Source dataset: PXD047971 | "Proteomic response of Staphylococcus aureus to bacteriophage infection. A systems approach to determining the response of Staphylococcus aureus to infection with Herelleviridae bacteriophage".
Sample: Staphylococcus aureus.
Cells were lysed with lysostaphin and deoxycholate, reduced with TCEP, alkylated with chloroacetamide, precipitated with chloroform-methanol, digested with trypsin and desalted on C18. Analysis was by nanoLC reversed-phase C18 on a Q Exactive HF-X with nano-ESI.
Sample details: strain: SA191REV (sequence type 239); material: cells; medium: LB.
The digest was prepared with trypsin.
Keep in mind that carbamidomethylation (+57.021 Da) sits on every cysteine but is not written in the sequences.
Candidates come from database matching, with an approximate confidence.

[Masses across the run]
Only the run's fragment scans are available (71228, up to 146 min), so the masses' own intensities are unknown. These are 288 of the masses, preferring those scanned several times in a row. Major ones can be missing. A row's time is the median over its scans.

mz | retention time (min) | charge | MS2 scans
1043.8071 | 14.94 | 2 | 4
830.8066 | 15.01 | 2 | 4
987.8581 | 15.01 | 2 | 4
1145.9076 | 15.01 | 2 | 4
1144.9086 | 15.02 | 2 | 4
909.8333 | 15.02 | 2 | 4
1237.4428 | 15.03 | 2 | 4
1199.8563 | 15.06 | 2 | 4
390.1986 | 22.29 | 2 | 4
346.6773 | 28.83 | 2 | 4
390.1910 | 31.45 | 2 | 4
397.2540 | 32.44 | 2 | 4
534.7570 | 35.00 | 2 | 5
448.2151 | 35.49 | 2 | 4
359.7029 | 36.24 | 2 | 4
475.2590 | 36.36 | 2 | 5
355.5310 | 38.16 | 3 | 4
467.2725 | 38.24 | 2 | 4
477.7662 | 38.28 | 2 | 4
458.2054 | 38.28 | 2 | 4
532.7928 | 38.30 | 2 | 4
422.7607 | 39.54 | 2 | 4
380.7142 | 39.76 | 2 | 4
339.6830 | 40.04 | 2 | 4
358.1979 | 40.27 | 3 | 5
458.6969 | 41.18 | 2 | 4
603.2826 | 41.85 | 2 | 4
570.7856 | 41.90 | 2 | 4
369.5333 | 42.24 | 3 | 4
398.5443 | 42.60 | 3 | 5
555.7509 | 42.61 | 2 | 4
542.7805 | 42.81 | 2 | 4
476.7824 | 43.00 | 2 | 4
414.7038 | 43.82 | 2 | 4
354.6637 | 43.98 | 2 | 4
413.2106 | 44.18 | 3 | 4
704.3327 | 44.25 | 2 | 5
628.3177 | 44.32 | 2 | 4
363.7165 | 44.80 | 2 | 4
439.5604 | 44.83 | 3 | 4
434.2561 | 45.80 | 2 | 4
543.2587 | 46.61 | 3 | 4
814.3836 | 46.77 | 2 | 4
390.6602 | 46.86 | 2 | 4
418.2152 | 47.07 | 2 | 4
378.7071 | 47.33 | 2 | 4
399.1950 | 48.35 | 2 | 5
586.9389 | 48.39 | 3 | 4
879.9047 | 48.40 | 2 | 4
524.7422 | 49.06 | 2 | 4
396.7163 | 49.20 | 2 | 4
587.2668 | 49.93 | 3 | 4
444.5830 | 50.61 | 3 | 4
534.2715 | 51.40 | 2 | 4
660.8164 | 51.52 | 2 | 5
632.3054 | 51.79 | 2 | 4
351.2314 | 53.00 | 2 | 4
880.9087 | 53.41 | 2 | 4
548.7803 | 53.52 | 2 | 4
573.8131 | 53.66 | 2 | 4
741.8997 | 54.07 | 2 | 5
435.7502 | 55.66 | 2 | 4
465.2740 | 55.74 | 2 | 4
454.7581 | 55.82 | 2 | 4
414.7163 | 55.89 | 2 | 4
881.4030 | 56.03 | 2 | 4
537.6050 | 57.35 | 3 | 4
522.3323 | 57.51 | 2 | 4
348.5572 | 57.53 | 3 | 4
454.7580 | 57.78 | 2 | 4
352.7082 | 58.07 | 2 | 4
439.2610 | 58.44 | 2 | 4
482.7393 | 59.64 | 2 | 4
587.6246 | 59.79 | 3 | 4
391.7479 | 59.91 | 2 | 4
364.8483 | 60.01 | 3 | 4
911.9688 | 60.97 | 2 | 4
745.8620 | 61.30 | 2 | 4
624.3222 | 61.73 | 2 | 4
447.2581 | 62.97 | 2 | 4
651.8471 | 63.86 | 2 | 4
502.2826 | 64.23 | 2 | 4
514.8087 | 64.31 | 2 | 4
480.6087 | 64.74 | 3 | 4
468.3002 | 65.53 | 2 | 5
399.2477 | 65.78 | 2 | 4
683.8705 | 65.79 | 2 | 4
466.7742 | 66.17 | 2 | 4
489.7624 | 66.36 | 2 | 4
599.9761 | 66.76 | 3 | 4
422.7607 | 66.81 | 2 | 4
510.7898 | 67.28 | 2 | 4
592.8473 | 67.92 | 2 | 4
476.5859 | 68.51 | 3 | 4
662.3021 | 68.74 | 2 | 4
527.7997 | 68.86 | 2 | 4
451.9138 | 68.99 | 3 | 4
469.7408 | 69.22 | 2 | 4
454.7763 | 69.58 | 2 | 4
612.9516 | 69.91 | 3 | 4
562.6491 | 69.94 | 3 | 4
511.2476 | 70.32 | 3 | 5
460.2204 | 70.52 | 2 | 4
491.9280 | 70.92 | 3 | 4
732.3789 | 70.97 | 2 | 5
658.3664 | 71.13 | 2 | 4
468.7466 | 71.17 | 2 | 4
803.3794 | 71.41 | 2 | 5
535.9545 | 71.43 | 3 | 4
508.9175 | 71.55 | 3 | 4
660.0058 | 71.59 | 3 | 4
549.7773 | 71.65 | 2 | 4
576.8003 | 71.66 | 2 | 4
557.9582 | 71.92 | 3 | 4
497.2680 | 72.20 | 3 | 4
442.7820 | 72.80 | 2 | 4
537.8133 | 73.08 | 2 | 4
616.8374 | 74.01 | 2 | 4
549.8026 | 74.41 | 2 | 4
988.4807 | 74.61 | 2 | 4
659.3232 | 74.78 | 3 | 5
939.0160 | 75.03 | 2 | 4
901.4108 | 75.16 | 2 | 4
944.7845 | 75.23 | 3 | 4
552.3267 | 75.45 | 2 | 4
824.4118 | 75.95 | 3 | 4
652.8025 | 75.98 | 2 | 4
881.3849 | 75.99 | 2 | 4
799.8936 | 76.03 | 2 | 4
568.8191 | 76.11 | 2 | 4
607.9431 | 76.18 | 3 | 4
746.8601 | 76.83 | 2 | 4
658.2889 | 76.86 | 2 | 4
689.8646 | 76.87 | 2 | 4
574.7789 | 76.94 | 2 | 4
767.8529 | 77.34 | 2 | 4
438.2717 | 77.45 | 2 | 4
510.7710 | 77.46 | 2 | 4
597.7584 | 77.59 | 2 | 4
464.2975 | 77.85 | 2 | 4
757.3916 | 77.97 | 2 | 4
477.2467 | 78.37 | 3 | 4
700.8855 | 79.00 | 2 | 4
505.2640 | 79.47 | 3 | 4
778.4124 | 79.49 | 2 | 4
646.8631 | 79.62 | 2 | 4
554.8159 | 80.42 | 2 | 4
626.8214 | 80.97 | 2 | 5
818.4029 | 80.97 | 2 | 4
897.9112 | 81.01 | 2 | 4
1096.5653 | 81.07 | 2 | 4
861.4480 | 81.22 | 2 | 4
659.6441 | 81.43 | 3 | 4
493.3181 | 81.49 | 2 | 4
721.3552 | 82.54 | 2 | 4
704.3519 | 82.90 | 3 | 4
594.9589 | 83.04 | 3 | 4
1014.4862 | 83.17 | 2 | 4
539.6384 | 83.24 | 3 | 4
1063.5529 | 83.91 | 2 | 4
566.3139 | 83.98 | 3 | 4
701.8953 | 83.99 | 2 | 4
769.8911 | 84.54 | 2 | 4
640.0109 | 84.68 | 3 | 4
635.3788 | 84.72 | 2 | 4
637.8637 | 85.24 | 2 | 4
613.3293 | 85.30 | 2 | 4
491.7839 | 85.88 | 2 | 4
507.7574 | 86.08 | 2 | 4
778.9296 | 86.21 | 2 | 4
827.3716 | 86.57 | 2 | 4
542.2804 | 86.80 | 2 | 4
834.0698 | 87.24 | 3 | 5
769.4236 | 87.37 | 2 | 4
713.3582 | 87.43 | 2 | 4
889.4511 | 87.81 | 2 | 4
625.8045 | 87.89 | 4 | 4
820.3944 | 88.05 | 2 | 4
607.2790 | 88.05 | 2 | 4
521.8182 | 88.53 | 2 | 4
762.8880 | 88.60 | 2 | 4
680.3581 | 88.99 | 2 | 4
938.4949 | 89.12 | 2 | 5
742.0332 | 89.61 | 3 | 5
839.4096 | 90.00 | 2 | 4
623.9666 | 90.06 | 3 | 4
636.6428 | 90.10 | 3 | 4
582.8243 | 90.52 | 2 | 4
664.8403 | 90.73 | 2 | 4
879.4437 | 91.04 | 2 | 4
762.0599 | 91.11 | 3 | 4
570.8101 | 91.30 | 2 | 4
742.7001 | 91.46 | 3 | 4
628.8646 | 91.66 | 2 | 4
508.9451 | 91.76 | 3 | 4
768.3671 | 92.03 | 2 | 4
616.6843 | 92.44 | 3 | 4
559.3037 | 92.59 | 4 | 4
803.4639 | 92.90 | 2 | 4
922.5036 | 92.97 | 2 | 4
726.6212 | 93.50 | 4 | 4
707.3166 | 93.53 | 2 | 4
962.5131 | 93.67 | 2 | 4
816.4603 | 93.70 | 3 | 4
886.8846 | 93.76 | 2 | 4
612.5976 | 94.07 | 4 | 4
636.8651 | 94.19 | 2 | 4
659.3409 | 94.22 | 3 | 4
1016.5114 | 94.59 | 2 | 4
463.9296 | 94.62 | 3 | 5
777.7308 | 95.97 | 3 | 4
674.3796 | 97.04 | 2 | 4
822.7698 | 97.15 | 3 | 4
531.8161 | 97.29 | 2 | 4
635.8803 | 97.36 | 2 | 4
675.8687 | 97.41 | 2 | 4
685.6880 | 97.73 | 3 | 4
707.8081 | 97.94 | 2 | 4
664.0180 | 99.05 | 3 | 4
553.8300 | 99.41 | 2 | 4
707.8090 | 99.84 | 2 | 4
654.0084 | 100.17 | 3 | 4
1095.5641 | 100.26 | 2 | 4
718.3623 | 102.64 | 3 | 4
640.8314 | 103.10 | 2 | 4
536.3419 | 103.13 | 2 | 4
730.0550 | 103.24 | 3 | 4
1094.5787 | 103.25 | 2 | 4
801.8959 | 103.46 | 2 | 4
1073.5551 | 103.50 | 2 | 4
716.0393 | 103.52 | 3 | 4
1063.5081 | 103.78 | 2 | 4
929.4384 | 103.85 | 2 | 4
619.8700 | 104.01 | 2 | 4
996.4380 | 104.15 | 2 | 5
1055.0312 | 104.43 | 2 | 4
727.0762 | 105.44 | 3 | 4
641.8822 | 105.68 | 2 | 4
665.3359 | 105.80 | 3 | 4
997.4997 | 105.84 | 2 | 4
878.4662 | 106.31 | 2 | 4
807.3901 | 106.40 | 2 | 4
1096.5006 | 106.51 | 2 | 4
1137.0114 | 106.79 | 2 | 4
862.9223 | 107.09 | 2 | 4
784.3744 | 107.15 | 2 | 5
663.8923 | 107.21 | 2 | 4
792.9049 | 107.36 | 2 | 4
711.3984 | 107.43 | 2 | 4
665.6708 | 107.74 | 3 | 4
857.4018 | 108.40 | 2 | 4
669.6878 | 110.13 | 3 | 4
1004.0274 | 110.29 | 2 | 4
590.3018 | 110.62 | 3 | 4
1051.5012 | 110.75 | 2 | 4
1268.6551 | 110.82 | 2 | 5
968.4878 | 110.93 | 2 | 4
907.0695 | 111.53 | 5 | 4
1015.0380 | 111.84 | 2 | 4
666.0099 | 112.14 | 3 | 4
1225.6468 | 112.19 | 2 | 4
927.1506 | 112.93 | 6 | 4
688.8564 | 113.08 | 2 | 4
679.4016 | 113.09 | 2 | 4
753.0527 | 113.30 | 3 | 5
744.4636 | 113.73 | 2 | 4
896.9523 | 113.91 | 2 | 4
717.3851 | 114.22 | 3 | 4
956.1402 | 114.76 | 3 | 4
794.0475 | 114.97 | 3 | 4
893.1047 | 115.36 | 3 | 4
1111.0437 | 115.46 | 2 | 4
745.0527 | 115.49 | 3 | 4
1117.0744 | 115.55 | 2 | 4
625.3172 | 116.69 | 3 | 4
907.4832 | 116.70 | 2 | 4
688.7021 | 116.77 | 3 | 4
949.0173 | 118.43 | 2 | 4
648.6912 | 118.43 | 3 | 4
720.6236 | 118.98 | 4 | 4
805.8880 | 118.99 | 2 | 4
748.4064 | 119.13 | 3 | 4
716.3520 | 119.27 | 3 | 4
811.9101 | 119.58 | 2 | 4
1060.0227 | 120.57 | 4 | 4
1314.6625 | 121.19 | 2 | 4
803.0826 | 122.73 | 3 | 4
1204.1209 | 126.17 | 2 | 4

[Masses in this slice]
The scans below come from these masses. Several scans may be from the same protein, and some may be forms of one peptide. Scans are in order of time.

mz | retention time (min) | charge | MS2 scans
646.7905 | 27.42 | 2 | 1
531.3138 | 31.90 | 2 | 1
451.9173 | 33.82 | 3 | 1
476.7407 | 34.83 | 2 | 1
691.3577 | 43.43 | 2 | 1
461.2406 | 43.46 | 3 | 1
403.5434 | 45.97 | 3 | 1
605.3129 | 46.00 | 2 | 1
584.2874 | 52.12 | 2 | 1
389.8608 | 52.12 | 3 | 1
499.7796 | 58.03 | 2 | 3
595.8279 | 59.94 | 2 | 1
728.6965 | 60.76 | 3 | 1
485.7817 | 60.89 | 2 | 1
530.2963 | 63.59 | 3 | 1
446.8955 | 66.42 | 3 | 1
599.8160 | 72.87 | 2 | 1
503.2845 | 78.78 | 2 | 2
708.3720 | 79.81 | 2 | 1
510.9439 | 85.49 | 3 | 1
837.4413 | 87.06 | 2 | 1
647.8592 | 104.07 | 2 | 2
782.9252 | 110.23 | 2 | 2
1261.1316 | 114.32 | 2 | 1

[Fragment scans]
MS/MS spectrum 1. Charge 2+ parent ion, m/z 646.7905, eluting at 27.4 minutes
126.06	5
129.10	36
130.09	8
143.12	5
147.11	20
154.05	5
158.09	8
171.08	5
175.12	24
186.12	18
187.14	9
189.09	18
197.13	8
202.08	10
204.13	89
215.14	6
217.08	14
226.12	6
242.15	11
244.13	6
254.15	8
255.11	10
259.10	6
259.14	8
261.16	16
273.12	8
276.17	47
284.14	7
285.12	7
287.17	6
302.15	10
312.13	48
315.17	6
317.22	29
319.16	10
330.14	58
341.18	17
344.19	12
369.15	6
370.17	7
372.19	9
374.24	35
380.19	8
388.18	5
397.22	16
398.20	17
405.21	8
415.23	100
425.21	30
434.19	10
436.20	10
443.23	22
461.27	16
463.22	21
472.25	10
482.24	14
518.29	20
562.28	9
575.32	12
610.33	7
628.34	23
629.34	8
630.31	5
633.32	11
Rank 1: SESNNQAVSDNK (0.90)
From: Iron-regulated surface determinant protein A (isdA, Q99UX4)
Fragment ions: 129.10 -> y1-H2O; 130.09 -> y1-NH3; 147.11 -> y1; 189.09 -> a2; 217.08 -> b2; 244.13 -> y2-NH3; 261.16 -> y2; 372.19 -> y7-H2O^2; 463.22 -> y4; 562.28 -> y5; 633.32 -> y6

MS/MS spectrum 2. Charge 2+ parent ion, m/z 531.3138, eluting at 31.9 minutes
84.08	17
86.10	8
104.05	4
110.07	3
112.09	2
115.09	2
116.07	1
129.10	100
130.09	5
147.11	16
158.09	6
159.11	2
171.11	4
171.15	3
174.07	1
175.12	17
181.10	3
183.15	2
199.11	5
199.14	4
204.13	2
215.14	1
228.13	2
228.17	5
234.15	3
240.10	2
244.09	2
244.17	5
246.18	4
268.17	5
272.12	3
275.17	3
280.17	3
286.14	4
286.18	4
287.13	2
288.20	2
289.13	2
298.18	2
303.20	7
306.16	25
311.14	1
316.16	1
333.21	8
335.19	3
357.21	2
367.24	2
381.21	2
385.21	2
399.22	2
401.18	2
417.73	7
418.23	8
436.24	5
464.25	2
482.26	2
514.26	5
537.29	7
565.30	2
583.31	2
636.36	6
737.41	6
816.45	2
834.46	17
Rank 1: VKPTVTTTSK (0.99)
From: Iron-regulated surface determinant protein A (isdA, Q99UX4)
Fragment ions: 84.08 -> immonium K-NH3; 129.10 -> y1-H2O; 130.09 -> y1-NH3; 147.11 -> y1; 228.17 -> b2; 234.15 -> y2; 280.17 -> PTV-H2O internal; 298.18 -> PTV internal; 335.19 -> y3; 399.22 -> PTVT internal; 417.73 -> y8^2; 418.23 -> y4-H2O; 436.24 -> y4; 537.29 -> y5; 636.36 -> y6; 737.41 -> y7; 816.45 -> y8-H2O; 834.46 -> y8

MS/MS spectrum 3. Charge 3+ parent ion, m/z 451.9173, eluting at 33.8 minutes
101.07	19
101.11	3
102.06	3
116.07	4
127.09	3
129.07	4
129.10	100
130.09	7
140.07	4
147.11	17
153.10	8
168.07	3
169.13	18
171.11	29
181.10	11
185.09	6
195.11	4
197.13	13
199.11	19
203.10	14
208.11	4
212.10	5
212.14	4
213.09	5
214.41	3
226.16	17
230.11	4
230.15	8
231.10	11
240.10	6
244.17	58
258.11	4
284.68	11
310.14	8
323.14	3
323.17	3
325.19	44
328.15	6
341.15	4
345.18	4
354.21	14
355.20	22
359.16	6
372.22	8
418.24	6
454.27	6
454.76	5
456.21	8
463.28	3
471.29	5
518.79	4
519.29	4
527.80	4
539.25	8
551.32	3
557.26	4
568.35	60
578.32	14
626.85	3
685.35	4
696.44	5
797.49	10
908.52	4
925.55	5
Rank 1: TPTEQTKPVQPK (0.99)
From: Iron-regulated surface determinant protein A (isdA, Q99UX4)
Fragment ions: 101.07 -> immonium Q; 101.11 -> immonium K; 102.06 -> immonium E; 129.10 -> y1-H2O; 130.09 -> y1-NH3; 147.11 -> y1; 169.13 -> PV-CO internal; 171.11 -> a2; 181.10 -> b2-H2O; 197.13 -> PV internal; 199.11 -> b2; 203.10 -> TE-CO internal; 212.10 -> QT-H2O internal; 212.14 -> TK-H2O internal; 213.09 -> TE-H2O internal; 226.16 -> y2-H2O; 230.11 -> QT internal; 230.15 -> TK internal; 231.10 -> TE internal; 240.10 -> EQ-H2O internal; 244.17 -> y2; 258.11 -> EQ internal; 284.68 -> y5^2; 310.14 -> PTE-H2O internal; 325.19 -> PVQ internal; 328.15 -> PTE internal; 341.15 -> TEQ-H2O internal; 354.21 -> y3-H2O; 355.20 -> y3-NH3; 359.16 -> TEQ internal; 372.22 -> y3; 418.24 -> y11^3; 454.76 -> y8-NH3^2; 456.21 -> PTEQ internal; 463.28 -> y8^2; 471.29 -> y4; 518.79 -> y9-H2O^2; 519.29 -> y9-H2O^2 M+1; 527.80 -> y9^2; 539.25 -> b5-H2O; 551.32 -> y5-NH3; 557.26 -> b5; 568.35 -> y5; 578.32 -> y10^2; 626.85 -> y11^2; 685.35 -> PTEQTK internal; 696.44 -> y6; 797.49 -> y7; 908.52 -> y8-NH3; 925.55 -> y8

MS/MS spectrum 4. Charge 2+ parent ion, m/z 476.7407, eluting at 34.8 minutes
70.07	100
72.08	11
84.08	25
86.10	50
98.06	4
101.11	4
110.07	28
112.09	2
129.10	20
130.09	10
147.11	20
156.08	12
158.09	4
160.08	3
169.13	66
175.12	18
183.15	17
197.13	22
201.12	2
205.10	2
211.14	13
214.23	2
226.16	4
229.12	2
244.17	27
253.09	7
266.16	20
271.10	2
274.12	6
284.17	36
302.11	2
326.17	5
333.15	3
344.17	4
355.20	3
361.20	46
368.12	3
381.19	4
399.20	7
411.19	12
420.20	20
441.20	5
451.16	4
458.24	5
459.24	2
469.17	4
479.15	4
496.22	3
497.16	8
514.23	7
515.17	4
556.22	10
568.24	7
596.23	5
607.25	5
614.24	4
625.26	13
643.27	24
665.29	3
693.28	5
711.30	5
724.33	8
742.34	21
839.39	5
Rank 1: LPVEDDHK (0.99)
From: Oxidoreductase (ACR79_08195, A0A133Q698)
Fragment ions: 70.07 -> immonium P; 72.08 -> immonium V; 84.08 -> immonium K-NH3; 86.10 -> immonium L/I; 101.11 -> immonium K; 110.07 -> immonium H; 129.10 -> y1-H2O; 130.09 -> y1-NH3; 147.11 -> y1; 169.13 -> PV-CO internal; 183.15 -> a2; 197.13 -> PV internal; 201.12 -> VE-CO internal; 211.14 -> b2; 229.12 -> VE internal; 253.09 -> DH internal; 266.16 -> y2-H2O; 284.17 -> y2; 326.17 -> PVE internal; 368.12 -> DDH internal; 381.19 -> y3-H2O; 399.20 -> y3; 411.19 -> y7-H2O^2; 420.20 -> y7^2; 441.20 -> PVED internal; 496.22 -> y4-H2O; 497.16 -> EDDH internal; 514.23 -> y4; 556.22 -> PVEDD internal; 625.26 -> y5-H2O; 643.27 -> y5; 693.28 -> PVEDDH internal; 724.33 -> y6-H2O; 742.34 -> y6; 839.39 -> y7

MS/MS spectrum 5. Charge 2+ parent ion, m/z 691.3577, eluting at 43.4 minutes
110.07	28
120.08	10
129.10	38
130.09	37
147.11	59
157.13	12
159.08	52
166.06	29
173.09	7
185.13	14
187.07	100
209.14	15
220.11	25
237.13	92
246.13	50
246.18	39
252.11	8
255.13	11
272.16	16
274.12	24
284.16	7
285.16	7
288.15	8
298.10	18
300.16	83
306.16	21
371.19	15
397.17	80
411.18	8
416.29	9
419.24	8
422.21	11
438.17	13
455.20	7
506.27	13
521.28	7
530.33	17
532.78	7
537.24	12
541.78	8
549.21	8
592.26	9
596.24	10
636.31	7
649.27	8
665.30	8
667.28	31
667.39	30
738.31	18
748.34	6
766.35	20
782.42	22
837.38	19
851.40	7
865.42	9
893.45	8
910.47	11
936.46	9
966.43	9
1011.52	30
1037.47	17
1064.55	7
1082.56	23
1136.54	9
Rank 1: DALATQDHNAVVK (0.99)
From: Oxidoreductase (ACR79_08195, A0A133Q698)
Fragment ions: 110.07 -> immonium H; 129.10 -> y1-H2O; 130.09 -> y1-NH3; 147.11 -> y1; 157.13 -> AL-CO internal; 159.08 -> a2; 173.09 -> AT internal; 185.13 -> AL internal; 187.07 -> b2; 246.18 -> y2; 252.11 -> HN internal; 272.16 -> a3; 285.16 -> NAV internal; 300.16 -> b3; 371.19 -> b4; 416.29 -> y4; 422.21 -> HNAV internal; 438.17 -> DHNA internal; 506.27 -> y9^2; 530.33 -> y5; 532.78 -> y10-H2O^2; 541.78 -> y10^2; 667.39 -> y6; 782.42 -> y7; 893.45 -> y8-NH3; 910.47 -> y8; 966.43 -> b9; 1011.52 -> y9; 1037.47 -> b10; 1064.55 -> y10-H2O; 1082.56 -> y10; 1136.54 -> b11

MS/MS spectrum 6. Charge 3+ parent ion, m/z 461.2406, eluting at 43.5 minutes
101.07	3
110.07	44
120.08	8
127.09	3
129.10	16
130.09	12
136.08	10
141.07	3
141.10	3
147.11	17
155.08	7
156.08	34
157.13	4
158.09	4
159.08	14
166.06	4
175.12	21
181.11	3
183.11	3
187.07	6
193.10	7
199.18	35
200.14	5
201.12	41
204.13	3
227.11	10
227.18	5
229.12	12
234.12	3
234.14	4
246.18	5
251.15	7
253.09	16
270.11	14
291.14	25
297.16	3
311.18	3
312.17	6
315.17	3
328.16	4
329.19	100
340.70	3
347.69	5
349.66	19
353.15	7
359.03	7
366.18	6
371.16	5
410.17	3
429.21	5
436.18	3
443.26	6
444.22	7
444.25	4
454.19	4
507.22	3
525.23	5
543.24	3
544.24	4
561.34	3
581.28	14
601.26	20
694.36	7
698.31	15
Same neutral mass as scan 5, at another charge and at about the same time. Shared peaks include scan 5's b2, y1 and y2.
Rank 1: DALATQDHNAVVK (0.90)
From: Oxidoreductase (ACR79_08195, A0A133Q698)
Fragment ions: 101.07 -> immonium Q; 110.07 -> immonium H; 129.10 -> y1-H2O; 130.09 -> y1-NH3; 147.11 -> y1; 159.08 -> a2; 187.07 -> b2; 246.18 -> y2; 698.31 -> b7-NH3

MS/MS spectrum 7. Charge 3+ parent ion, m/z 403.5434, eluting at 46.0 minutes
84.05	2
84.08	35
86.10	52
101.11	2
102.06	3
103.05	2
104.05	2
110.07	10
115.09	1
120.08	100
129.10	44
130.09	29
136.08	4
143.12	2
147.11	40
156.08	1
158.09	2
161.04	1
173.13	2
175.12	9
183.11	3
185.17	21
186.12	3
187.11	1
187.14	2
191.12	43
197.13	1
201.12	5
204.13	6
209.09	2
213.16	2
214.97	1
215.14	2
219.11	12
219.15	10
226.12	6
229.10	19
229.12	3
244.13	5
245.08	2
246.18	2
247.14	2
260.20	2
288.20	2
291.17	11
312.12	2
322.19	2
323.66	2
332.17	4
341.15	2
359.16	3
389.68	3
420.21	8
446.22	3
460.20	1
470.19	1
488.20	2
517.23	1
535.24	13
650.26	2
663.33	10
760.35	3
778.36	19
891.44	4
Rank 1: AFVIDKDESGK (0.99)
From: Oxidoreductase (ACR79_08195, A0A133Q698)
Fragment ions: 84.05 -> immonium E-H2O; 84.08 -> immonium K-NH3; 86.10 -> immonium L/I; 101.11 -> immonium K; 102.06 -> immonium E; 120.08 -> immonium F; 129.10 -> y1-H2O; 130.09 -> y1-NH3; 147.11 -> y1; 185.17 -> VI-CO internal; 186.12 -> y2-H2O; 187.11 -> y2-NH3; 191.12 -> a2; 201.12 -> ID-CO internal; 204.13 -> y2; 213.16 -> VI internal; 219.11 -> b2; 219.15 -> FV-CO internal; 229.12 -> ID internal; 244.13 -> DK internal; 245.08 -> DE internal; 247.14 -> FV internal; 291.17 -> y3; 323.66 -> y6-NH3^2; 332.17 -> y6^2; 359.16 -> DKD internal; 389.68 -> y7^2; 420.21 -> y4; 446.22 -> y8^2; 460.20 -> KDES internal; 488.20 -> DKDE internal; 517.23 -> y5-H2O; 535.24 -> y5; 663.33 -> y6; 760.35 -> y7-H2O; 778.36 -> y7; 891.44 -> y8

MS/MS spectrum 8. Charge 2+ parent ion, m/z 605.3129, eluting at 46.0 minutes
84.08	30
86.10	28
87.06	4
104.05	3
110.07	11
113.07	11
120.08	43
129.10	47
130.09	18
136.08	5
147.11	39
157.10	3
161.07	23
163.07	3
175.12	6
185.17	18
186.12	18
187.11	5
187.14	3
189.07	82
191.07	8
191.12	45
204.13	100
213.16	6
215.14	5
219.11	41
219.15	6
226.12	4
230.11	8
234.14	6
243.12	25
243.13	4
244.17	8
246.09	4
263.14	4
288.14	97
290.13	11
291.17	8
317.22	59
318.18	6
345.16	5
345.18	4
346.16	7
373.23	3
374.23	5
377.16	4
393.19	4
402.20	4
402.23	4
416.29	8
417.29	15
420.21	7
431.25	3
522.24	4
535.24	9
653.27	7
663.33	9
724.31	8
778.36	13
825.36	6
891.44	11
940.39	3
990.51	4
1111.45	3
Rank 1: AFVIDKDESGK with an M+1 precursor (0.99)
From: Oxidoreductase (ACR79_08195, A0A133Q698)
Fragment ions: 84.08 -> immonium K-NH3; 86.10 -> immonium L/I; 120.08 -> immonium F; 129.10 -> y1-H2O; 130.09 -> y1-NH3; 147.11 -> y1; 186.12 -> y2-H2O; 187.11 -> y2-NH3; 191.12 -> a2; 204.13 -> y2; 219.11 -> b2; 291.17 -> y3; 318.18 -> b3; 402.20 -> y4-H2O; 420.21 -> y4; 535.24 -> y5; 663.33 -> y6; 778.36 -> y7; 891.44 -> y8; 990.51 -> y9

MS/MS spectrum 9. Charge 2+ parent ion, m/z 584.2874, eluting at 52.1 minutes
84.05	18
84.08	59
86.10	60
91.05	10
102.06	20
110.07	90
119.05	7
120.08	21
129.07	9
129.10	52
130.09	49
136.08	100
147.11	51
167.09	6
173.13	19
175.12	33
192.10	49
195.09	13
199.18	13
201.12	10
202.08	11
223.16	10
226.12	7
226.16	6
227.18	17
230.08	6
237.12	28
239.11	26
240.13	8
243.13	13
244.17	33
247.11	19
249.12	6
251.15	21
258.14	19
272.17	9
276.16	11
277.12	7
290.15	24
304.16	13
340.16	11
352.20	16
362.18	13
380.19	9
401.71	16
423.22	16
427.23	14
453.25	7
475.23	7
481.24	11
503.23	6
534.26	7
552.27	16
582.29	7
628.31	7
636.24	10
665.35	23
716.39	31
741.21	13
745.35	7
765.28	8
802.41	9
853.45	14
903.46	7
Rank 1: YTTHLEFEK (0.99)
From: Iron-regulated surface determinant protein A (isdA, Q99UX4)
Fragment ions: 84.05 -> immonium E-H2O; 84.08 -> immonium K-NH3; 86.10 -> immonium L/I; 102.06 -> immonium E; 110.07 -> immonium H; 120.08 -> immonium F; 129.10 -> y1-H2O; 130.09 -> y1-NH3; 136.08 -> immonium Y; 147.11 -> y1; 223.16 -> HL-CO internal; 237.12 -> a2; 239.11 -> TH internal; 243.13 -> LE internal; 247.11 -> b2-H2O; 249.12 -> EF-CO internal; 251.15 -> HL internal; 258.14 -> y2-H2O; 276.16 -> y2; 277.12 -> EF internal; 340.16 -> TTH internal; 352.20 -> THL internal; 362.18 -> HLE-H2O internal; 380.19 -> HLE internal; 401.71 -> y6^2; 423.22 -> y3; 453.25 -> TTHL internal; 475.23 -> a4; 481.24 -> THLE internal; 503.23 -> b4; 534.26 -> y4-H2O; 552.27 -> y4; 665.35 -> y5; 745.35 -> b6; 802.41 -> y6; 903.46 -> y7

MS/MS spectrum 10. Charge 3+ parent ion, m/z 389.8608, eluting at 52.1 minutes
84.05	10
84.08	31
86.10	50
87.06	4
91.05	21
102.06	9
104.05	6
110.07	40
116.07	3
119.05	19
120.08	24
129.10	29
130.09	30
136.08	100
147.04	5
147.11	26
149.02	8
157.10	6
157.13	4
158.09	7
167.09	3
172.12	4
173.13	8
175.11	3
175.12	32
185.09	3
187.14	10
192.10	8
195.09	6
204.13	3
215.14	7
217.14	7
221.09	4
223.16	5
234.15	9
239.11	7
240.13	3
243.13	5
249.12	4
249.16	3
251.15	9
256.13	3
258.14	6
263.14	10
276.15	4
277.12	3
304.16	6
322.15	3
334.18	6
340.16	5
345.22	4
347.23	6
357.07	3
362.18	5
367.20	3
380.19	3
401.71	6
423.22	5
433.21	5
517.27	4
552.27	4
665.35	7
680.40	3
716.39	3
The same neutral mass as scan 9, in a different charge state and at about the same time. Recurring here: scan 9's y1, y2, y3, y4, y5 and y6^2.
Rank 1: YTTHLEFEK (0.99)
From: Iron-regulated surface determinant protein A (isdA, Q99UX4)
Fragment ions: 84.05 -> immonium E-H2O; 84.08 -> immonium K-NH3; 86.10 -> immonium L/I; 102.06 -> immonium E; 110.07 -> immonium H; 120.08 -> immonium F; 129.10 -> y1-H2O; 130.09 -> y1-NH3; 136.08 -> immonium Y; 147.11 -> y1; 215.14 -> LE-CO internal; 223.16 -> HL-CO internal; 239.11 -> TH internal; 243.13 -> LE internal; 249.12 -> EF-CO internal; 251.15 -> HL internal; 258.14 -> y2-H2O; 276.15 -> y2; 277.12 -> EF internal; 322.15 -> TTH-H2O internal; 340.16 -> TTH internal; 362.18 -> HLE-H2O internal; 380.19 -> HLE internal; 401.71 -> y6^2; 423.22 -> y3; 552.27 -> y4; 665.35 -> y5

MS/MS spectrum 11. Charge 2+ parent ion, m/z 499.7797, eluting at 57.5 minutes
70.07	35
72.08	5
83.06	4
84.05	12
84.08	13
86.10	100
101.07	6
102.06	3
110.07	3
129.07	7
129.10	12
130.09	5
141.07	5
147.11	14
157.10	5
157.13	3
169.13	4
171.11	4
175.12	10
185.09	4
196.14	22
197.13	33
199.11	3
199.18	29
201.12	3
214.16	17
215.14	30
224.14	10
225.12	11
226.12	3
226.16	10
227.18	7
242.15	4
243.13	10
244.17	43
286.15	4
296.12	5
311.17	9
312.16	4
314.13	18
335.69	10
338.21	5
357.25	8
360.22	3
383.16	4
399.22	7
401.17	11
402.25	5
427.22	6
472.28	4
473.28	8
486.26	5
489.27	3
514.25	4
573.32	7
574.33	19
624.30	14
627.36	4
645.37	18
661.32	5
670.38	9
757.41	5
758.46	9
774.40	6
Rank 1: QLSPTDLPK (0.99)
From: Oxidoreductase (ACR79_08195, A0A133Q698)
Fragment ions: 70.07 -> immonium P; 84.05 -> immonium Q-NH3; 84.08 -> immonium K-NH3; 86.10 -> immonium L/I; 101.07 -> a1; 129.10 -> y1-H2O; 130.09 -> y1-NH3; 147.11 -> y1; 157.10 -> SP-CO internal; 171.11 -> PT-CO internal; 185.09 -> SP internal; 199.11 -> PT internal; 201.12 -> LS internal; 214.16 -> a2; 224.14 -> b2-H2O; 225.12 -> b2-NH3; 226.16 -> y2-H2O; 242.15 -> b2; 244.17 -> y2; 296.12 -> PTD-H2O internal; 311.17 -> b3-H2O; 312.16 -> b3-NH3; 314.13 -> PTD internal; 335.69 -> y6^2; 357.25 -> y3; 399.22 -> LSPT internal; 401.17 -> SPTD internal; 427.22 -> PTDL internal; 472.28 -> y4; 573.32 -> y5; 624.30 -> b6-H2O; 670.38 -> y6; 757.41 -> y7

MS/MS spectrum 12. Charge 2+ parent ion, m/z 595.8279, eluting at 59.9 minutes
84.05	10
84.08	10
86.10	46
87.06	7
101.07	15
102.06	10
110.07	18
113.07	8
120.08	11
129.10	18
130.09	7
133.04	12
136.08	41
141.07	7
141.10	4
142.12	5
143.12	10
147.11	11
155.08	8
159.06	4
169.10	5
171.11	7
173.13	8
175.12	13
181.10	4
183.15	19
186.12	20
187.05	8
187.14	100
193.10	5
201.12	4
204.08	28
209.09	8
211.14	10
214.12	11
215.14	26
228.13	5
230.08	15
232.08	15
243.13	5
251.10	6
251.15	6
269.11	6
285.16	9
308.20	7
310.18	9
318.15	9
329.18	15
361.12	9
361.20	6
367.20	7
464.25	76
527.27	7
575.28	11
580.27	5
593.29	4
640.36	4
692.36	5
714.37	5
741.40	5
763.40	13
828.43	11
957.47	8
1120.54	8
Rank 1: TINVAVEPGYK (0.90)
From: Iron-regulated surface determinant protein A (isdA, Q99UX4)
Fragment ions: 84.05 -> immonium E-H2O; 84.08 -> immonium K-NH3; 86.10 -> immonium L/I; 87.06 -> immonium N; 102.06 -> immonium E; 129.10 -> y1-H2O; 130.09 -> y1-NH3; 136.08 -> immonium Y; 143.12 -> VA-CO internal; 147.11 -> y1; 155.08 -> PG internal; 171.11 -> VA internal; 186.12 -> NV-CO internal; 187.14 -> a2; 214.12 -> NV internal; 215.14 -> b2; 228.13 -> IN internal; 285.16 -> NVA internal; 310.18 -> y2; 318.15 -> PGY internal; 329.18 -> b3; 367.20 -> y3; 464.25 -> y4; 575.28 -> y5-H2O; 593.29 -> y5; 692.36 -> y6; 763.40 -> y7

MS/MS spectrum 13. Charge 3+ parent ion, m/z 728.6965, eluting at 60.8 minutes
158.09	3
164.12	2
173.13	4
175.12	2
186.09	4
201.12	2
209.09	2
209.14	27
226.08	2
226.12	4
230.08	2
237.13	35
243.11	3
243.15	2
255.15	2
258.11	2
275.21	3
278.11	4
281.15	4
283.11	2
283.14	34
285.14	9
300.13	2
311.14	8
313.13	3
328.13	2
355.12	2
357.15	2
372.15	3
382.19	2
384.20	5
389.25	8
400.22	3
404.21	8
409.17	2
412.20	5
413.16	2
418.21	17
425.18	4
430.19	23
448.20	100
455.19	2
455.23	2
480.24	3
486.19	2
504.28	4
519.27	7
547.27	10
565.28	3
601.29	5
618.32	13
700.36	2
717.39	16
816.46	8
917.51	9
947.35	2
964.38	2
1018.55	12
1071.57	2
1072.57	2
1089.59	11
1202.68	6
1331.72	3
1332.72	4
Rank 1: FYNANNQELATTVVNDNKK with an M+1 precursor (0.95)
From: Iron-regulated surface determinant protein A (isdA, Q99UX4)
Fragment ions: 275.21 -> y2; 283.14 -> a2; 300.13 -> NAN internal; 311.14 -> b2; 357.15 -> NNQ internal; 372.15 -> NQE internal; 389.25 -> y3; 400.22 -> y7-NH3^2; 425.18 -> b3; 486.19 -> NNQE internal; 504.28 -> y4; 601.29 -> y5-NH3; 618.32 -> y5; 700.36 -> y6-NH3; 717.39 -> y6; 816.46 -> y7; 917.51 -> y8; 964.38 -> b8-NH3; 1018.55 -> y9; 1071.57 -> y10-H2O; 1072.57 -> y10-NH3; 1089.59 -> y10; 1202.68 -> y11; 1331.72 -> y12; 1332.72 -> y12 M+1

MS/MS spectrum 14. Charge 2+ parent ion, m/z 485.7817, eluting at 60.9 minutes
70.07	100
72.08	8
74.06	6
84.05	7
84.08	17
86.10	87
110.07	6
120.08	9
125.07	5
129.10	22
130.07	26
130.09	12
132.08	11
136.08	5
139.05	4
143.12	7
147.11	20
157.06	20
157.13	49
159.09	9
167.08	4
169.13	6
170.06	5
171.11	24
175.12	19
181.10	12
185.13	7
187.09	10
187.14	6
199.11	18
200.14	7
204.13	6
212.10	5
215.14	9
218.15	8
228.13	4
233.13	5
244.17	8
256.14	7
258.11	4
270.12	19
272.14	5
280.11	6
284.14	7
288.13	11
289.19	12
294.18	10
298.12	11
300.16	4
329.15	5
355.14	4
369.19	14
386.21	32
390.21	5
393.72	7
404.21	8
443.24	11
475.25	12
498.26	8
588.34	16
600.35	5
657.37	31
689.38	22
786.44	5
Rank 1: AIPTLADAAK (0.99)
From: Iron-regulated surface determinant protein A (isdA, Q99UX4)
Fragment ions: 70.07 -> immonium P; 74.06 -> immonium T; 84.08 -> immonium K-NH3; 86.10 -> immonium L/I; 129.10 -> y1-H2O; 130.09 -> y1-NH3; 147.11 -> y1; 157.13 -> a2; 171.11 -> PT-CO internal; 181.10 -> PT-H2O internal; 185.13 -> b2; 187.14 -> TL-CO internal; 199.11 -> PT internal; 200.14 -> y2-H2O; 215.14 -> TL internal; 218.15 -> y2; 258.11 -> ADA internal; 289.19 -> y3; 300.16 -> LAD internal; 329.15 -> ADAA internal; 393.72 -> y8^2; 404.21 -> y4; 475.25 -> y5; 498.26 -> PTLAD internal; 588.34 -> y6; 689.38 -> y7; 786.44 -> y8

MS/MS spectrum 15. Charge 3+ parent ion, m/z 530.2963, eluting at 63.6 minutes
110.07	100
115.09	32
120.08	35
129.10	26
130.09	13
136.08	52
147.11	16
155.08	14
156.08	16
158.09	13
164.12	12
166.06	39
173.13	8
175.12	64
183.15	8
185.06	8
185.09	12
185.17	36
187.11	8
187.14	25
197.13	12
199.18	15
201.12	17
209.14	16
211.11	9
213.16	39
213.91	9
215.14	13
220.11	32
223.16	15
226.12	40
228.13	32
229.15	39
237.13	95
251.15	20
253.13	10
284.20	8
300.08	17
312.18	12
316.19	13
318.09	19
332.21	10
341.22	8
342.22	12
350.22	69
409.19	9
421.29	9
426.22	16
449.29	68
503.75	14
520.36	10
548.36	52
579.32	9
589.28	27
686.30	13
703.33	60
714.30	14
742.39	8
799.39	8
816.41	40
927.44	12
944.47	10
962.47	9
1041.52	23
Rank 1: VHIVVPQINYNHR (0.99)
From: Iron-regulated surface determinant protein A (isdA, Q99UX4)
Fragment ions: 110.07 -> immonium H; 136.08 -> immonium Y; 158.09 -> y1-NH3; 175.12 -> y1; 185.17 -> IV-CO internal; 197.13 -> VP internal; 209.14 -> a2; 213.16 -> IV internal; 223.16 -> HI-CO internal; 226.12 -> PQ internal; 228.13 -> IN internal; 237.13 -> b2; 251.15 -> HI internal; 312.18 -> y2; 332.21 -> b3-H2O; 350.22 -> b3; 409.19 -> y3-NH3; 421.29 -> a4; 426.22 -> y3; 449.29 -> b4; 520.36 -> a5; 548.36 -> b5; 589.28 -> y4; 686.30 -> y5-NH3; 703.33 -> y5; 799.39 -> y6-NH3; 816.41 -> y6; 927.44 -> y7-NH3; 944.47 -> y7; 1041.52 -> y8

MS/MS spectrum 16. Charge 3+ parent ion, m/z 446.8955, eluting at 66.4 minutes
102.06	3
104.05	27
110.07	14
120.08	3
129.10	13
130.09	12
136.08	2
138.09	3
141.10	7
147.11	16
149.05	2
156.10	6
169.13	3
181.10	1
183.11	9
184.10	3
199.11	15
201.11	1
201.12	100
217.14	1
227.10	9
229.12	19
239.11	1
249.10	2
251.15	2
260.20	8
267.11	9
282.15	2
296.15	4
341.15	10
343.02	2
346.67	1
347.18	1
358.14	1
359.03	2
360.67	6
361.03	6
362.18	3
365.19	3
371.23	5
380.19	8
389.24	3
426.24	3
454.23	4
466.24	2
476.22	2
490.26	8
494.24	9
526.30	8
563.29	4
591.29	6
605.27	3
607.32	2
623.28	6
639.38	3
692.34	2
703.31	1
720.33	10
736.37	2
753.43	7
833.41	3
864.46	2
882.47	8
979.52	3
Rank 1: DLMPENLHEIK (0.99)
From: Oxidoreductase (ACR79_08195, A0A133Q698)
Fragment ions: 102.06 -> immonium E; 104.05 -> immonium M; 110.07 -> immonium H; 129.10 -> y1-H2O; 130.09 -> y1-NH3; 147.11 -> y1; 199.11 -> PE-CO internal; 201.12 -> a2; 227.10 -> PE internal; 229.12 -> b2; 239.11 -> HE-CO internal; 249.10 -> HE-H2O internal; 251.15 -> LH internal; 260.20 -> y2; 267.11 -> HE internal; 341.15 -> PEN internal; 358.14 -> MPE internal; 362.18 -> LHE-H2O internal; 365.19 -> NLH internal; 371.23 -> y3-H2O; 380.19 -> LHE internal; 389.24 -> y3; 454.23 -> PENL internal; 490.26 -> y8^2; 494.24 -> ENLH internal; 526.30 -> y4; 591.29 -> PENLH internal; 639.38 -> y5; 720.33 -> PENLHE internal; 753.43 -> y6; 864.46 -> y7-H2O; 882.47 -> y7; 979.52 -> y8

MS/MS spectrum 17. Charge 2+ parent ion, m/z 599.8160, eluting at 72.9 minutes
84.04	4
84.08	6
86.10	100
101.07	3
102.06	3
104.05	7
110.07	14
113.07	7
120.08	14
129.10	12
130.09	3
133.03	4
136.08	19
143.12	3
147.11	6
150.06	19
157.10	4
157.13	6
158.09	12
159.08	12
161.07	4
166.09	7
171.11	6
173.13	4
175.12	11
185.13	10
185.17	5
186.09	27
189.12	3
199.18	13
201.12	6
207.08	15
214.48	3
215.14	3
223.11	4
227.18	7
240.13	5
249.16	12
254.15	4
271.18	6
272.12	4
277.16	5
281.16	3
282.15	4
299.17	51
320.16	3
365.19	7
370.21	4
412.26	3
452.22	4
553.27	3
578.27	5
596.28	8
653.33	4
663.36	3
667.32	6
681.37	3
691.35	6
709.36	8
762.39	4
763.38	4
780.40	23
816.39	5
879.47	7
Rank 1: LNHSGSIAVIGM (0.99)
From: Oxidoreductase (ACR79_08195, A0A133Q698)
Fragment ions: 86.10 -> immonium L/I; 104.05 -> immonium M; 110.07 -> immonium H; 150.06 -> y1; 207.08 -> y2; 320.16 -> y3; 365.19 -> b3; 452.22 -> b4; 578.27 -> b6-H2O; 596.28 -> b6; 681.37 -> a7; 691.35 -> b7-H2O; 709.36 -> b7; 762.39 -> b8-H2O; 763.38 -> b8-NH3; 780.40 -> b8; 879.47 -> b9

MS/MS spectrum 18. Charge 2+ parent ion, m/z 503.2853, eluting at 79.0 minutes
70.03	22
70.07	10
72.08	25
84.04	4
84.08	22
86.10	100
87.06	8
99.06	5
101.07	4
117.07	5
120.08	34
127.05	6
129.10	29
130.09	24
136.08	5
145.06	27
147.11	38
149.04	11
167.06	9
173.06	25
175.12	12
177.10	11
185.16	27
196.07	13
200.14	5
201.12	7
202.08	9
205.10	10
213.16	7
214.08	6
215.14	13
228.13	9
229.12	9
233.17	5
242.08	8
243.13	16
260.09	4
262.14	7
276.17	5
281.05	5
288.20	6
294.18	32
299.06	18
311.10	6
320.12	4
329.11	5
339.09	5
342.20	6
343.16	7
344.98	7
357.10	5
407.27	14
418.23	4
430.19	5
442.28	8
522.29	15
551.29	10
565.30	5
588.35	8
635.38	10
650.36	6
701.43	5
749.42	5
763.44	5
Rank 1: IVIDFGVDK (0.99)
From: Oxidoreductase (ACR79_08195, A0A133Q698)
Fragment ions: 72.08 -> immonium V; 84.08 -> immonium K-NH3; 86.10 -> immonium L/I; 120.08 -> immonium F; 129.10 -> y1-H2O; 130.09 -> y1-NH3; 147.11 -> y1; 185.16 -> a2; 213.16 -> b2; 262.14 -> y2; 320.12 -> DFG internal; 418.23 -> y4; 565.30 -> y5

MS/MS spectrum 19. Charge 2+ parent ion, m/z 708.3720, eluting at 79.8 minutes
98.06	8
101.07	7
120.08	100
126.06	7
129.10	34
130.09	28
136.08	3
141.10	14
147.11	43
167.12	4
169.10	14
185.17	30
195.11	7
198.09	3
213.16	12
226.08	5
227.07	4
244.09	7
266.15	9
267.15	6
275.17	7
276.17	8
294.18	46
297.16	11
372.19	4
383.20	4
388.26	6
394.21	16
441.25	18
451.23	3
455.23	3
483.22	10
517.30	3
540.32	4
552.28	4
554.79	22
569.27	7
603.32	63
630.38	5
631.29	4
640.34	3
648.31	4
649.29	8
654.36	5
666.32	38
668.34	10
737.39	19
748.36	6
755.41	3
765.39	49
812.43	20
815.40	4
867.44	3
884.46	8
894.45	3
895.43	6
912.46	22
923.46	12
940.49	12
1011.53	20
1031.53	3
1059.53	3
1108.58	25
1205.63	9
Rank 1: QDVSDQLLELGAK (0.90)
From: Oxidoreductase (ACR79_08195, A0A133Q698)
Fragment ions: 101.07 -> a1; 129.10 -> y1-H2O; 130.09 -> y1-NH3; 147.11 -> y1; 226.08 -> b2-H2O; 227.07 -> b2-NH3; 244.09 -> b2; 275.17 -> y3; 388.26 -> y4; 517.30 -> y5; 630.38 -> y6

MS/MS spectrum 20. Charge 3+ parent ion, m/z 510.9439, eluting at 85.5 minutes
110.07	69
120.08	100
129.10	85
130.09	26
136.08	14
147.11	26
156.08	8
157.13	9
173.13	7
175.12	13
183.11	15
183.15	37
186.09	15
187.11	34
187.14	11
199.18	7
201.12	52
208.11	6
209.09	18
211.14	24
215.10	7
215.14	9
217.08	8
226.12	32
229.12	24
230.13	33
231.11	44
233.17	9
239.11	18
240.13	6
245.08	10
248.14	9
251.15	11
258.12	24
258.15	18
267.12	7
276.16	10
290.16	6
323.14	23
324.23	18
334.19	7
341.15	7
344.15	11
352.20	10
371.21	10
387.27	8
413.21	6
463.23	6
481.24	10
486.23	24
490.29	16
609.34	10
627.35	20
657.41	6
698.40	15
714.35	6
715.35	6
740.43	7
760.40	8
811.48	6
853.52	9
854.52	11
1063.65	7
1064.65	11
Rank 1: IAASESVLSFLHEK (0.70)
From: DNA mismatch repair protein MutS (TMSFP482_19330, A0A5S9I511), if the peptide is right
Fragment ions: 110.07 -> immonium H; 120.08 -> immonium F; 129.10 -> y1-H2O; 130.09 -> y1-NH3; 147.11 -> y1; 157.13 -> a2; 258.15 -> y2-H2O; 276.16 -> y2; 413.21 -> y3; 760.40 -> y6
Probably mixed in: QFLDLDNKPILIHTLEK, charge 4, m/z 510.04; its peaks: 490.29 -> y4; 627.35 -> y5; 740.43 -> y6; 853.52 -> y7; 1063.65 -> y9

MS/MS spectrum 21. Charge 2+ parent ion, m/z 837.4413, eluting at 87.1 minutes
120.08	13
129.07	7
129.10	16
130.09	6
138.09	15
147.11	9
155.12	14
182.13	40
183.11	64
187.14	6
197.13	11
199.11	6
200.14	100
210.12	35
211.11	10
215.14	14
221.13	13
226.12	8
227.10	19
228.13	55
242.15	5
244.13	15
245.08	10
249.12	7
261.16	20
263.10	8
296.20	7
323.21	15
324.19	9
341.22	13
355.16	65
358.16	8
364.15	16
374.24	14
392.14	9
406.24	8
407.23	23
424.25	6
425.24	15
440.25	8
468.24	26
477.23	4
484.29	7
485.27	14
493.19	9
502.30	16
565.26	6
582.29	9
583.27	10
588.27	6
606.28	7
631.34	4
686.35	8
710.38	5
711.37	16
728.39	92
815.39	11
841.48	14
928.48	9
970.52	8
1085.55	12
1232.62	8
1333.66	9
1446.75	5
Rank 1: QVITFDELPEQLNK (0.99)
From: Oxidoreductase (ACR79_08195, A0A133Q698)
Fragment ions: 120.08 -> immonium F; 129.10 -> y1-H2O; 130.09 -> y1-NH3; 147.11 -> y1; 187.14 -> IT-CO internal; 197.13 -> IT-H2O internal; 199.11 -> PE-CO internal; 200.14 -> a2; 210.12 -> b2-H2O; 211.11 -> b2-NH3; 215.14 -> IT internal; 221.13 -> TF-CO internal; 227.10 -> PE internal; 228.13 -> b2; 242.15 -> QL internal; 244.13 -> y2-NH3; 245.08 -> DE internal; 249.12 -> TF internal; 261.16 -> y2; 263.10 -> FD internal; 323.21 -> b3-H2O; 324.19 -> b3-NH3; 341.22 -> b3; 355.16 -> PEQ internal; 358.16 -> DEL internal; 364.15 -> TFD internal; 374.24 -> y3; 392.14 -> FDE internal; 424.25 -> b4-H2O; 425.24 -> b4-NH3; 468.24 -> LPEQ internal; 477.23 -> ITFD internal; 484.29 -> y4-H2O; 485.27 -> y4-NH3; 493.19 -> TFDE internal; 502.30 -> y4; 582.29 -> PEQLN internal; 631.34 -> y5; 686.35 -> b6-H2O; 710.38 -> y6-H2O; 711.37 -> y6-NH3; 728.39 -> y6; 815.39 -> b7-H2O; 841.48 -> y7; 928.48 -> b8-H2O; 970.52 -> y8; 1085.55 -> y9; 1232.62 -> y10; 1333.66 -> y11; 1446.75 -> y12

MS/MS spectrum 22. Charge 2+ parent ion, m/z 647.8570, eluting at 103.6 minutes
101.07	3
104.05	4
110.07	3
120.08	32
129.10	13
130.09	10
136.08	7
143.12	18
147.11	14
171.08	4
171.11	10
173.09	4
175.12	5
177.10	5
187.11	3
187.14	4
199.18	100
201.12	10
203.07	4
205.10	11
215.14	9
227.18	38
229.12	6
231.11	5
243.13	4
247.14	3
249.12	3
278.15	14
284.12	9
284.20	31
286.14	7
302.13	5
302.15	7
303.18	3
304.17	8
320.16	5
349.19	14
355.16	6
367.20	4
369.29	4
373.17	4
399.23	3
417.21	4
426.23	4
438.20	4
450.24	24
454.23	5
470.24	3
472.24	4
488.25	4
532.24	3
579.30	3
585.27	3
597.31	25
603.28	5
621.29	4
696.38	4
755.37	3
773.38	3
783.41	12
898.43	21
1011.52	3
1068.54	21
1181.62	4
Rank 1: ILGIDSVFTAMK (0.99)
From: Oxidoreductase (ACR79_08195, A0A133Q698)
Fragment ions: 104.05 -> immonium M; 120.08 -> immonium F; 129.10 -> y1-H2O; 130.09 -> y1-NH3; 143.12 -> LG-CO internal; 147.11 -> y1; 171.11 -> LG internal; 173.09 -> TA internal; 187.11 -> SV internal; 199.18 -> a2; 201.12 -> ID-CO internal; 203.07 -> DS internal; 227.18 -> b2; 229.12 -> ID internal; 231.11 -> FT-H2O internal; 247.14 -> VF internal; 249.12 -> FT internal; 278.15 -> y2; 284.12 -> DSV-H2O internal; 284.20 -> b3; 286.14 -> GID internal; 302.13 -> DSV internal; 302.15 -> FTA-H2O internal; 320.16 -> FTA internal; 349.19 -> y3; 373.17 -> GIDS internal; 399.23 -> LGID internal; 450.24 -> y4; 579.30 -> y5-H2O; 597.31 -> y5; 696.38 -> y6; 783.41 -> y7; 898.43 -> y8; 1011.52 -> y9; 1068.54 -> y10; 1181.62 -> y11

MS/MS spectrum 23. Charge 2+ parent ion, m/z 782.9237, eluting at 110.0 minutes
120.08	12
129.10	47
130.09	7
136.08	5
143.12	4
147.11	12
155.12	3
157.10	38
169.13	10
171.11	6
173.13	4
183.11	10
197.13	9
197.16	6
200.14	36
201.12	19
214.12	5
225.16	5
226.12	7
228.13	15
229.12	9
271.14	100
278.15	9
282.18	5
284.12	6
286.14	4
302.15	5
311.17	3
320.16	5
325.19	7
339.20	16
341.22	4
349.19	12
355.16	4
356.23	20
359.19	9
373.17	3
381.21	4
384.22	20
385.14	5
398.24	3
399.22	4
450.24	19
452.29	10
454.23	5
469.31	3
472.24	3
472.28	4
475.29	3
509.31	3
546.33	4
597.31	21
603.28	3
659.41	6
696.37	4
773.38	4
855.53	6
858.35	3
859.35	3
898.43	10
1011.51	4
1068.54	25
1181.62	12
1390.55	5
Relative to scan 22, this peptide measures about 270.13 Da heavier. Recurring here: that scan's y3, y4, y5, y6, y8, y9, y10 and y11.
Rank 1: GVNILGIDSVFTAMK (0.99)
From: Oxidoreductase (ACR79_08195, A0A133Q698)
Fragment ions: 120.08 -> immonium F; 129.10 -> a2; 130.09 -> y1-NH3; 143.12 -> LG-CO internal; 147.11 -> y1; 157.10 -> b2; 171.11 -> LG internal; 200.14 -> NI-CO internal; 201.12 -> ID-CO internal; 214.12 -> VN internal; 228.13 -> NI internal; 229.12 -> ID internal; 271.14 -> b3; 278.15 -> y2; 286.14 -> GID internal; 302.15 -> FTA-H2O internal; 320.16 -> FTA internal; 341.22 -> NIL internal; 349.19 -> y3; 356.23 -> a4; 373.17 -> GIDS internal; 384.22 -> b4; 398.24 -> NILG internal; 399.22 -> LGID internal; 450.24 -> y4; 597.31 -> y5; 696.37 -> y6; 898.43 -> y8; 1011.51 -> y9; 1068.54 -> y10; 1181.62 -> y11

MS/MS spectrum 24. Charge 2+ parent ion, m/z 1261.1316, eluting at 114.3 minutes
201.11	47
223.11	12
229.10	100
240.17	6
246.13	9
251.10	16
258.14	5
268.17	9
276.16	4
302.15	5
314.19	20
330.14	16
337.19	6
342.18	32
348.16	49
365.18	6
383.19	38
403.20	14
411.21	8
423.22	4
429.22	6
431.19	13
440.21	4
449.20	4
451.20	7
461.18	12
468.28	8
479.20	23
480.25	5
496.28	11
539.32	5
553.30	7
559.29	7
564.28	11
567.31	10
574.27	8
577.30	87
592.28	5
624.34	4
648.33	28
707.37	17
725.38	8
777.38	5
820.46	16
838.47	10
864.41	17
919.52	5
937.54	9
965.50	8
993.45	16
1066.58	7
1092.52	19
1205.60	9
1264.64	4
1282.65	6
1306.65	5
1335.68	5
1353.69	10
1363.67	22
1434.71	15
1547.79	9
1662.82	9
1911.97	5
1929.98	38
Rank 1: SYPMIPGIDLAGTIVESEAPGFEK (0.95)
From: Oxidoreductase (ACR79_08195, A0A133Q698)
Fragment ions: 201.11 -> PM-CO internal; 223.11 -> a2; 229.10 -> PM internal; 251.10 -> b2; 258.14 -> y2-H2O; 268.17 -> IPG internal; 276.16 -> y2; 302.15 -> PGF internal; 330.14 -> b3-H2O; 342.18 -> PMI internal; 348.16 -> b3; 383.19 -> PGID internal; 423.22 -> y3; 431.19 -> PGFE internal; 451.20 -> a4; 461.18 -> b4-H2O; 479.20 -> b4; 480.25 -> y4; 496.28 -> PGIDL internal; 559.29 -> y5-H2O; 564.28 -> a5; 567.31 -> PGIDLA internal; 574.27 -> b5-H2O; 577.30 -> y5; 592.28 -> b5; 648.33 -> y6; 777.38 -> y7; 864.41 -> y8; 965.50 -> y19^2; 993.45 -> y9; 1092.52 -> y10; 1205.60 -> y11; 1306.65 -> y12; 1363.67 -> y13; 1434.71 -> y14; 1547.79 -> y15; 1662.82 -> y16; 1911.97 -> y19-H2O; 1929.98 -> y19

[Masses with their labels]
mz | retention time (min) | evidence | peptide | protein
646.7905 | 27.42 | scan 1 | SESNNQAVSDNK | isdA
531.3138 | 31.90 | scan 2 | VKPTVTTTSK | isdA
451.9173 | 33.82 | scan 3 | TPTEQTKPVQPK | isdA
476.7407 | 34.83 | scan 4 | LPVEDDHK | Oxidoreductase (A0A133Q698)
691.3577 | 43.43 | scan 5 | DALATQDHNAVVK | Oxidoreductase (A0A133Q698)
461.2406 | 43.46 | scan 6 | DALATQDHNAVVK | Oxidoreductase (A0A133Q698)
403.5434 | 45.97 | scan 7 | AFVIDKDESGK | Oxidoreductase (A0A133Q698)
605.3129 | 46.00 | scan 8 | AFVIDKDESGK with an M+1 precursor | Oxidoreductase (A0A133Q698)
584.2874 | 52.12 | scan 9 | YTTHLEFEK | isdA
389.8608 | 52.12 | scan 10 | YTTHLEFEK | isdA
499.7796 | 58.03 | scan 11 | QLSPTDLPK | Oxidoreductase (A0A133Q698)
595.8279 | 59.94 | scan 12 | TINVAVEPGYK | isdA
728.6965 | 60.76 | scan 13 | FYNANNQELATTVVNDNKK with an M+1 precursor | isdA
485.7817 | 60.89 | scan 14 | AIPTLADAAK | isdA
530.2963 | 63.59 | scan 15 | VHIVVPQINYNHR | isdA
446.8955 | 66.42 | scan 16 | DLMPENLHEIK | Oxidoreductase (A0A133Q698)
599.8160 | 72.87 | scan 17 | LNHSGSIAVIGM | Oxidoreductase (A0A133Q698)
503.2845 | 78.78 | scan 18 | IVIDFGVDK | Oxidoreductase (A0A133Q698)
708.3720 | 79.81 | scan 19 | QDVSDQLLELGAK | Oxidoreductase (A0A133Q698)
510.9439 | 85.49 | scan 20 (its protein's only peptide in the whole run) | IAASESVLSFLHEK (uncertain) | DNA mismatch repair protein MutS (A0A5S9I511), if the peptide is right (rests on one peptide)
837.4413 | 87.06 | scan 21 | QVITFDELPEQLNK | Oxidoreductase (A0A133Q698)
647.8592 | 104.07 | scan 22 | ILGIDSVFTAMK | Oxidoreductase (A0A133Q698)
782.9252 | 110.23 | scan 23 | GVNILGIDSVFTAMK | Oxidoreductase (A0A133Q698)
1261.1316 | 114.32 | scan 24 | SYPMIPGIDLAGTIVESEAPGFEK | Oxidoreductase (A0A133Q698)

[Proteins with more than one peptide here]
- Scans 1, 2, 3, 9, 10, 12, 13, 14 and 15: 8 peptides of Iron-regulated surface determinant protein A (isdA, Q99UX4). These scans cover residues 118-136, 141-151, 157-188, 204-215, 219-228 and 279-290 of its 350 residues.
- Scans 4, 5, 6, 7, 8, 11, 16, 17, 18, 19, 21, 22, 23 and 24: 12 peptides of Oxidoreductase (ACR79_08195, A0A133Q698). These scans cover residues 21-31, 38-46, 62-98, 200-212, 218-225, 252-263, 280-294, 306-330 and 340-348 of its 348 residues.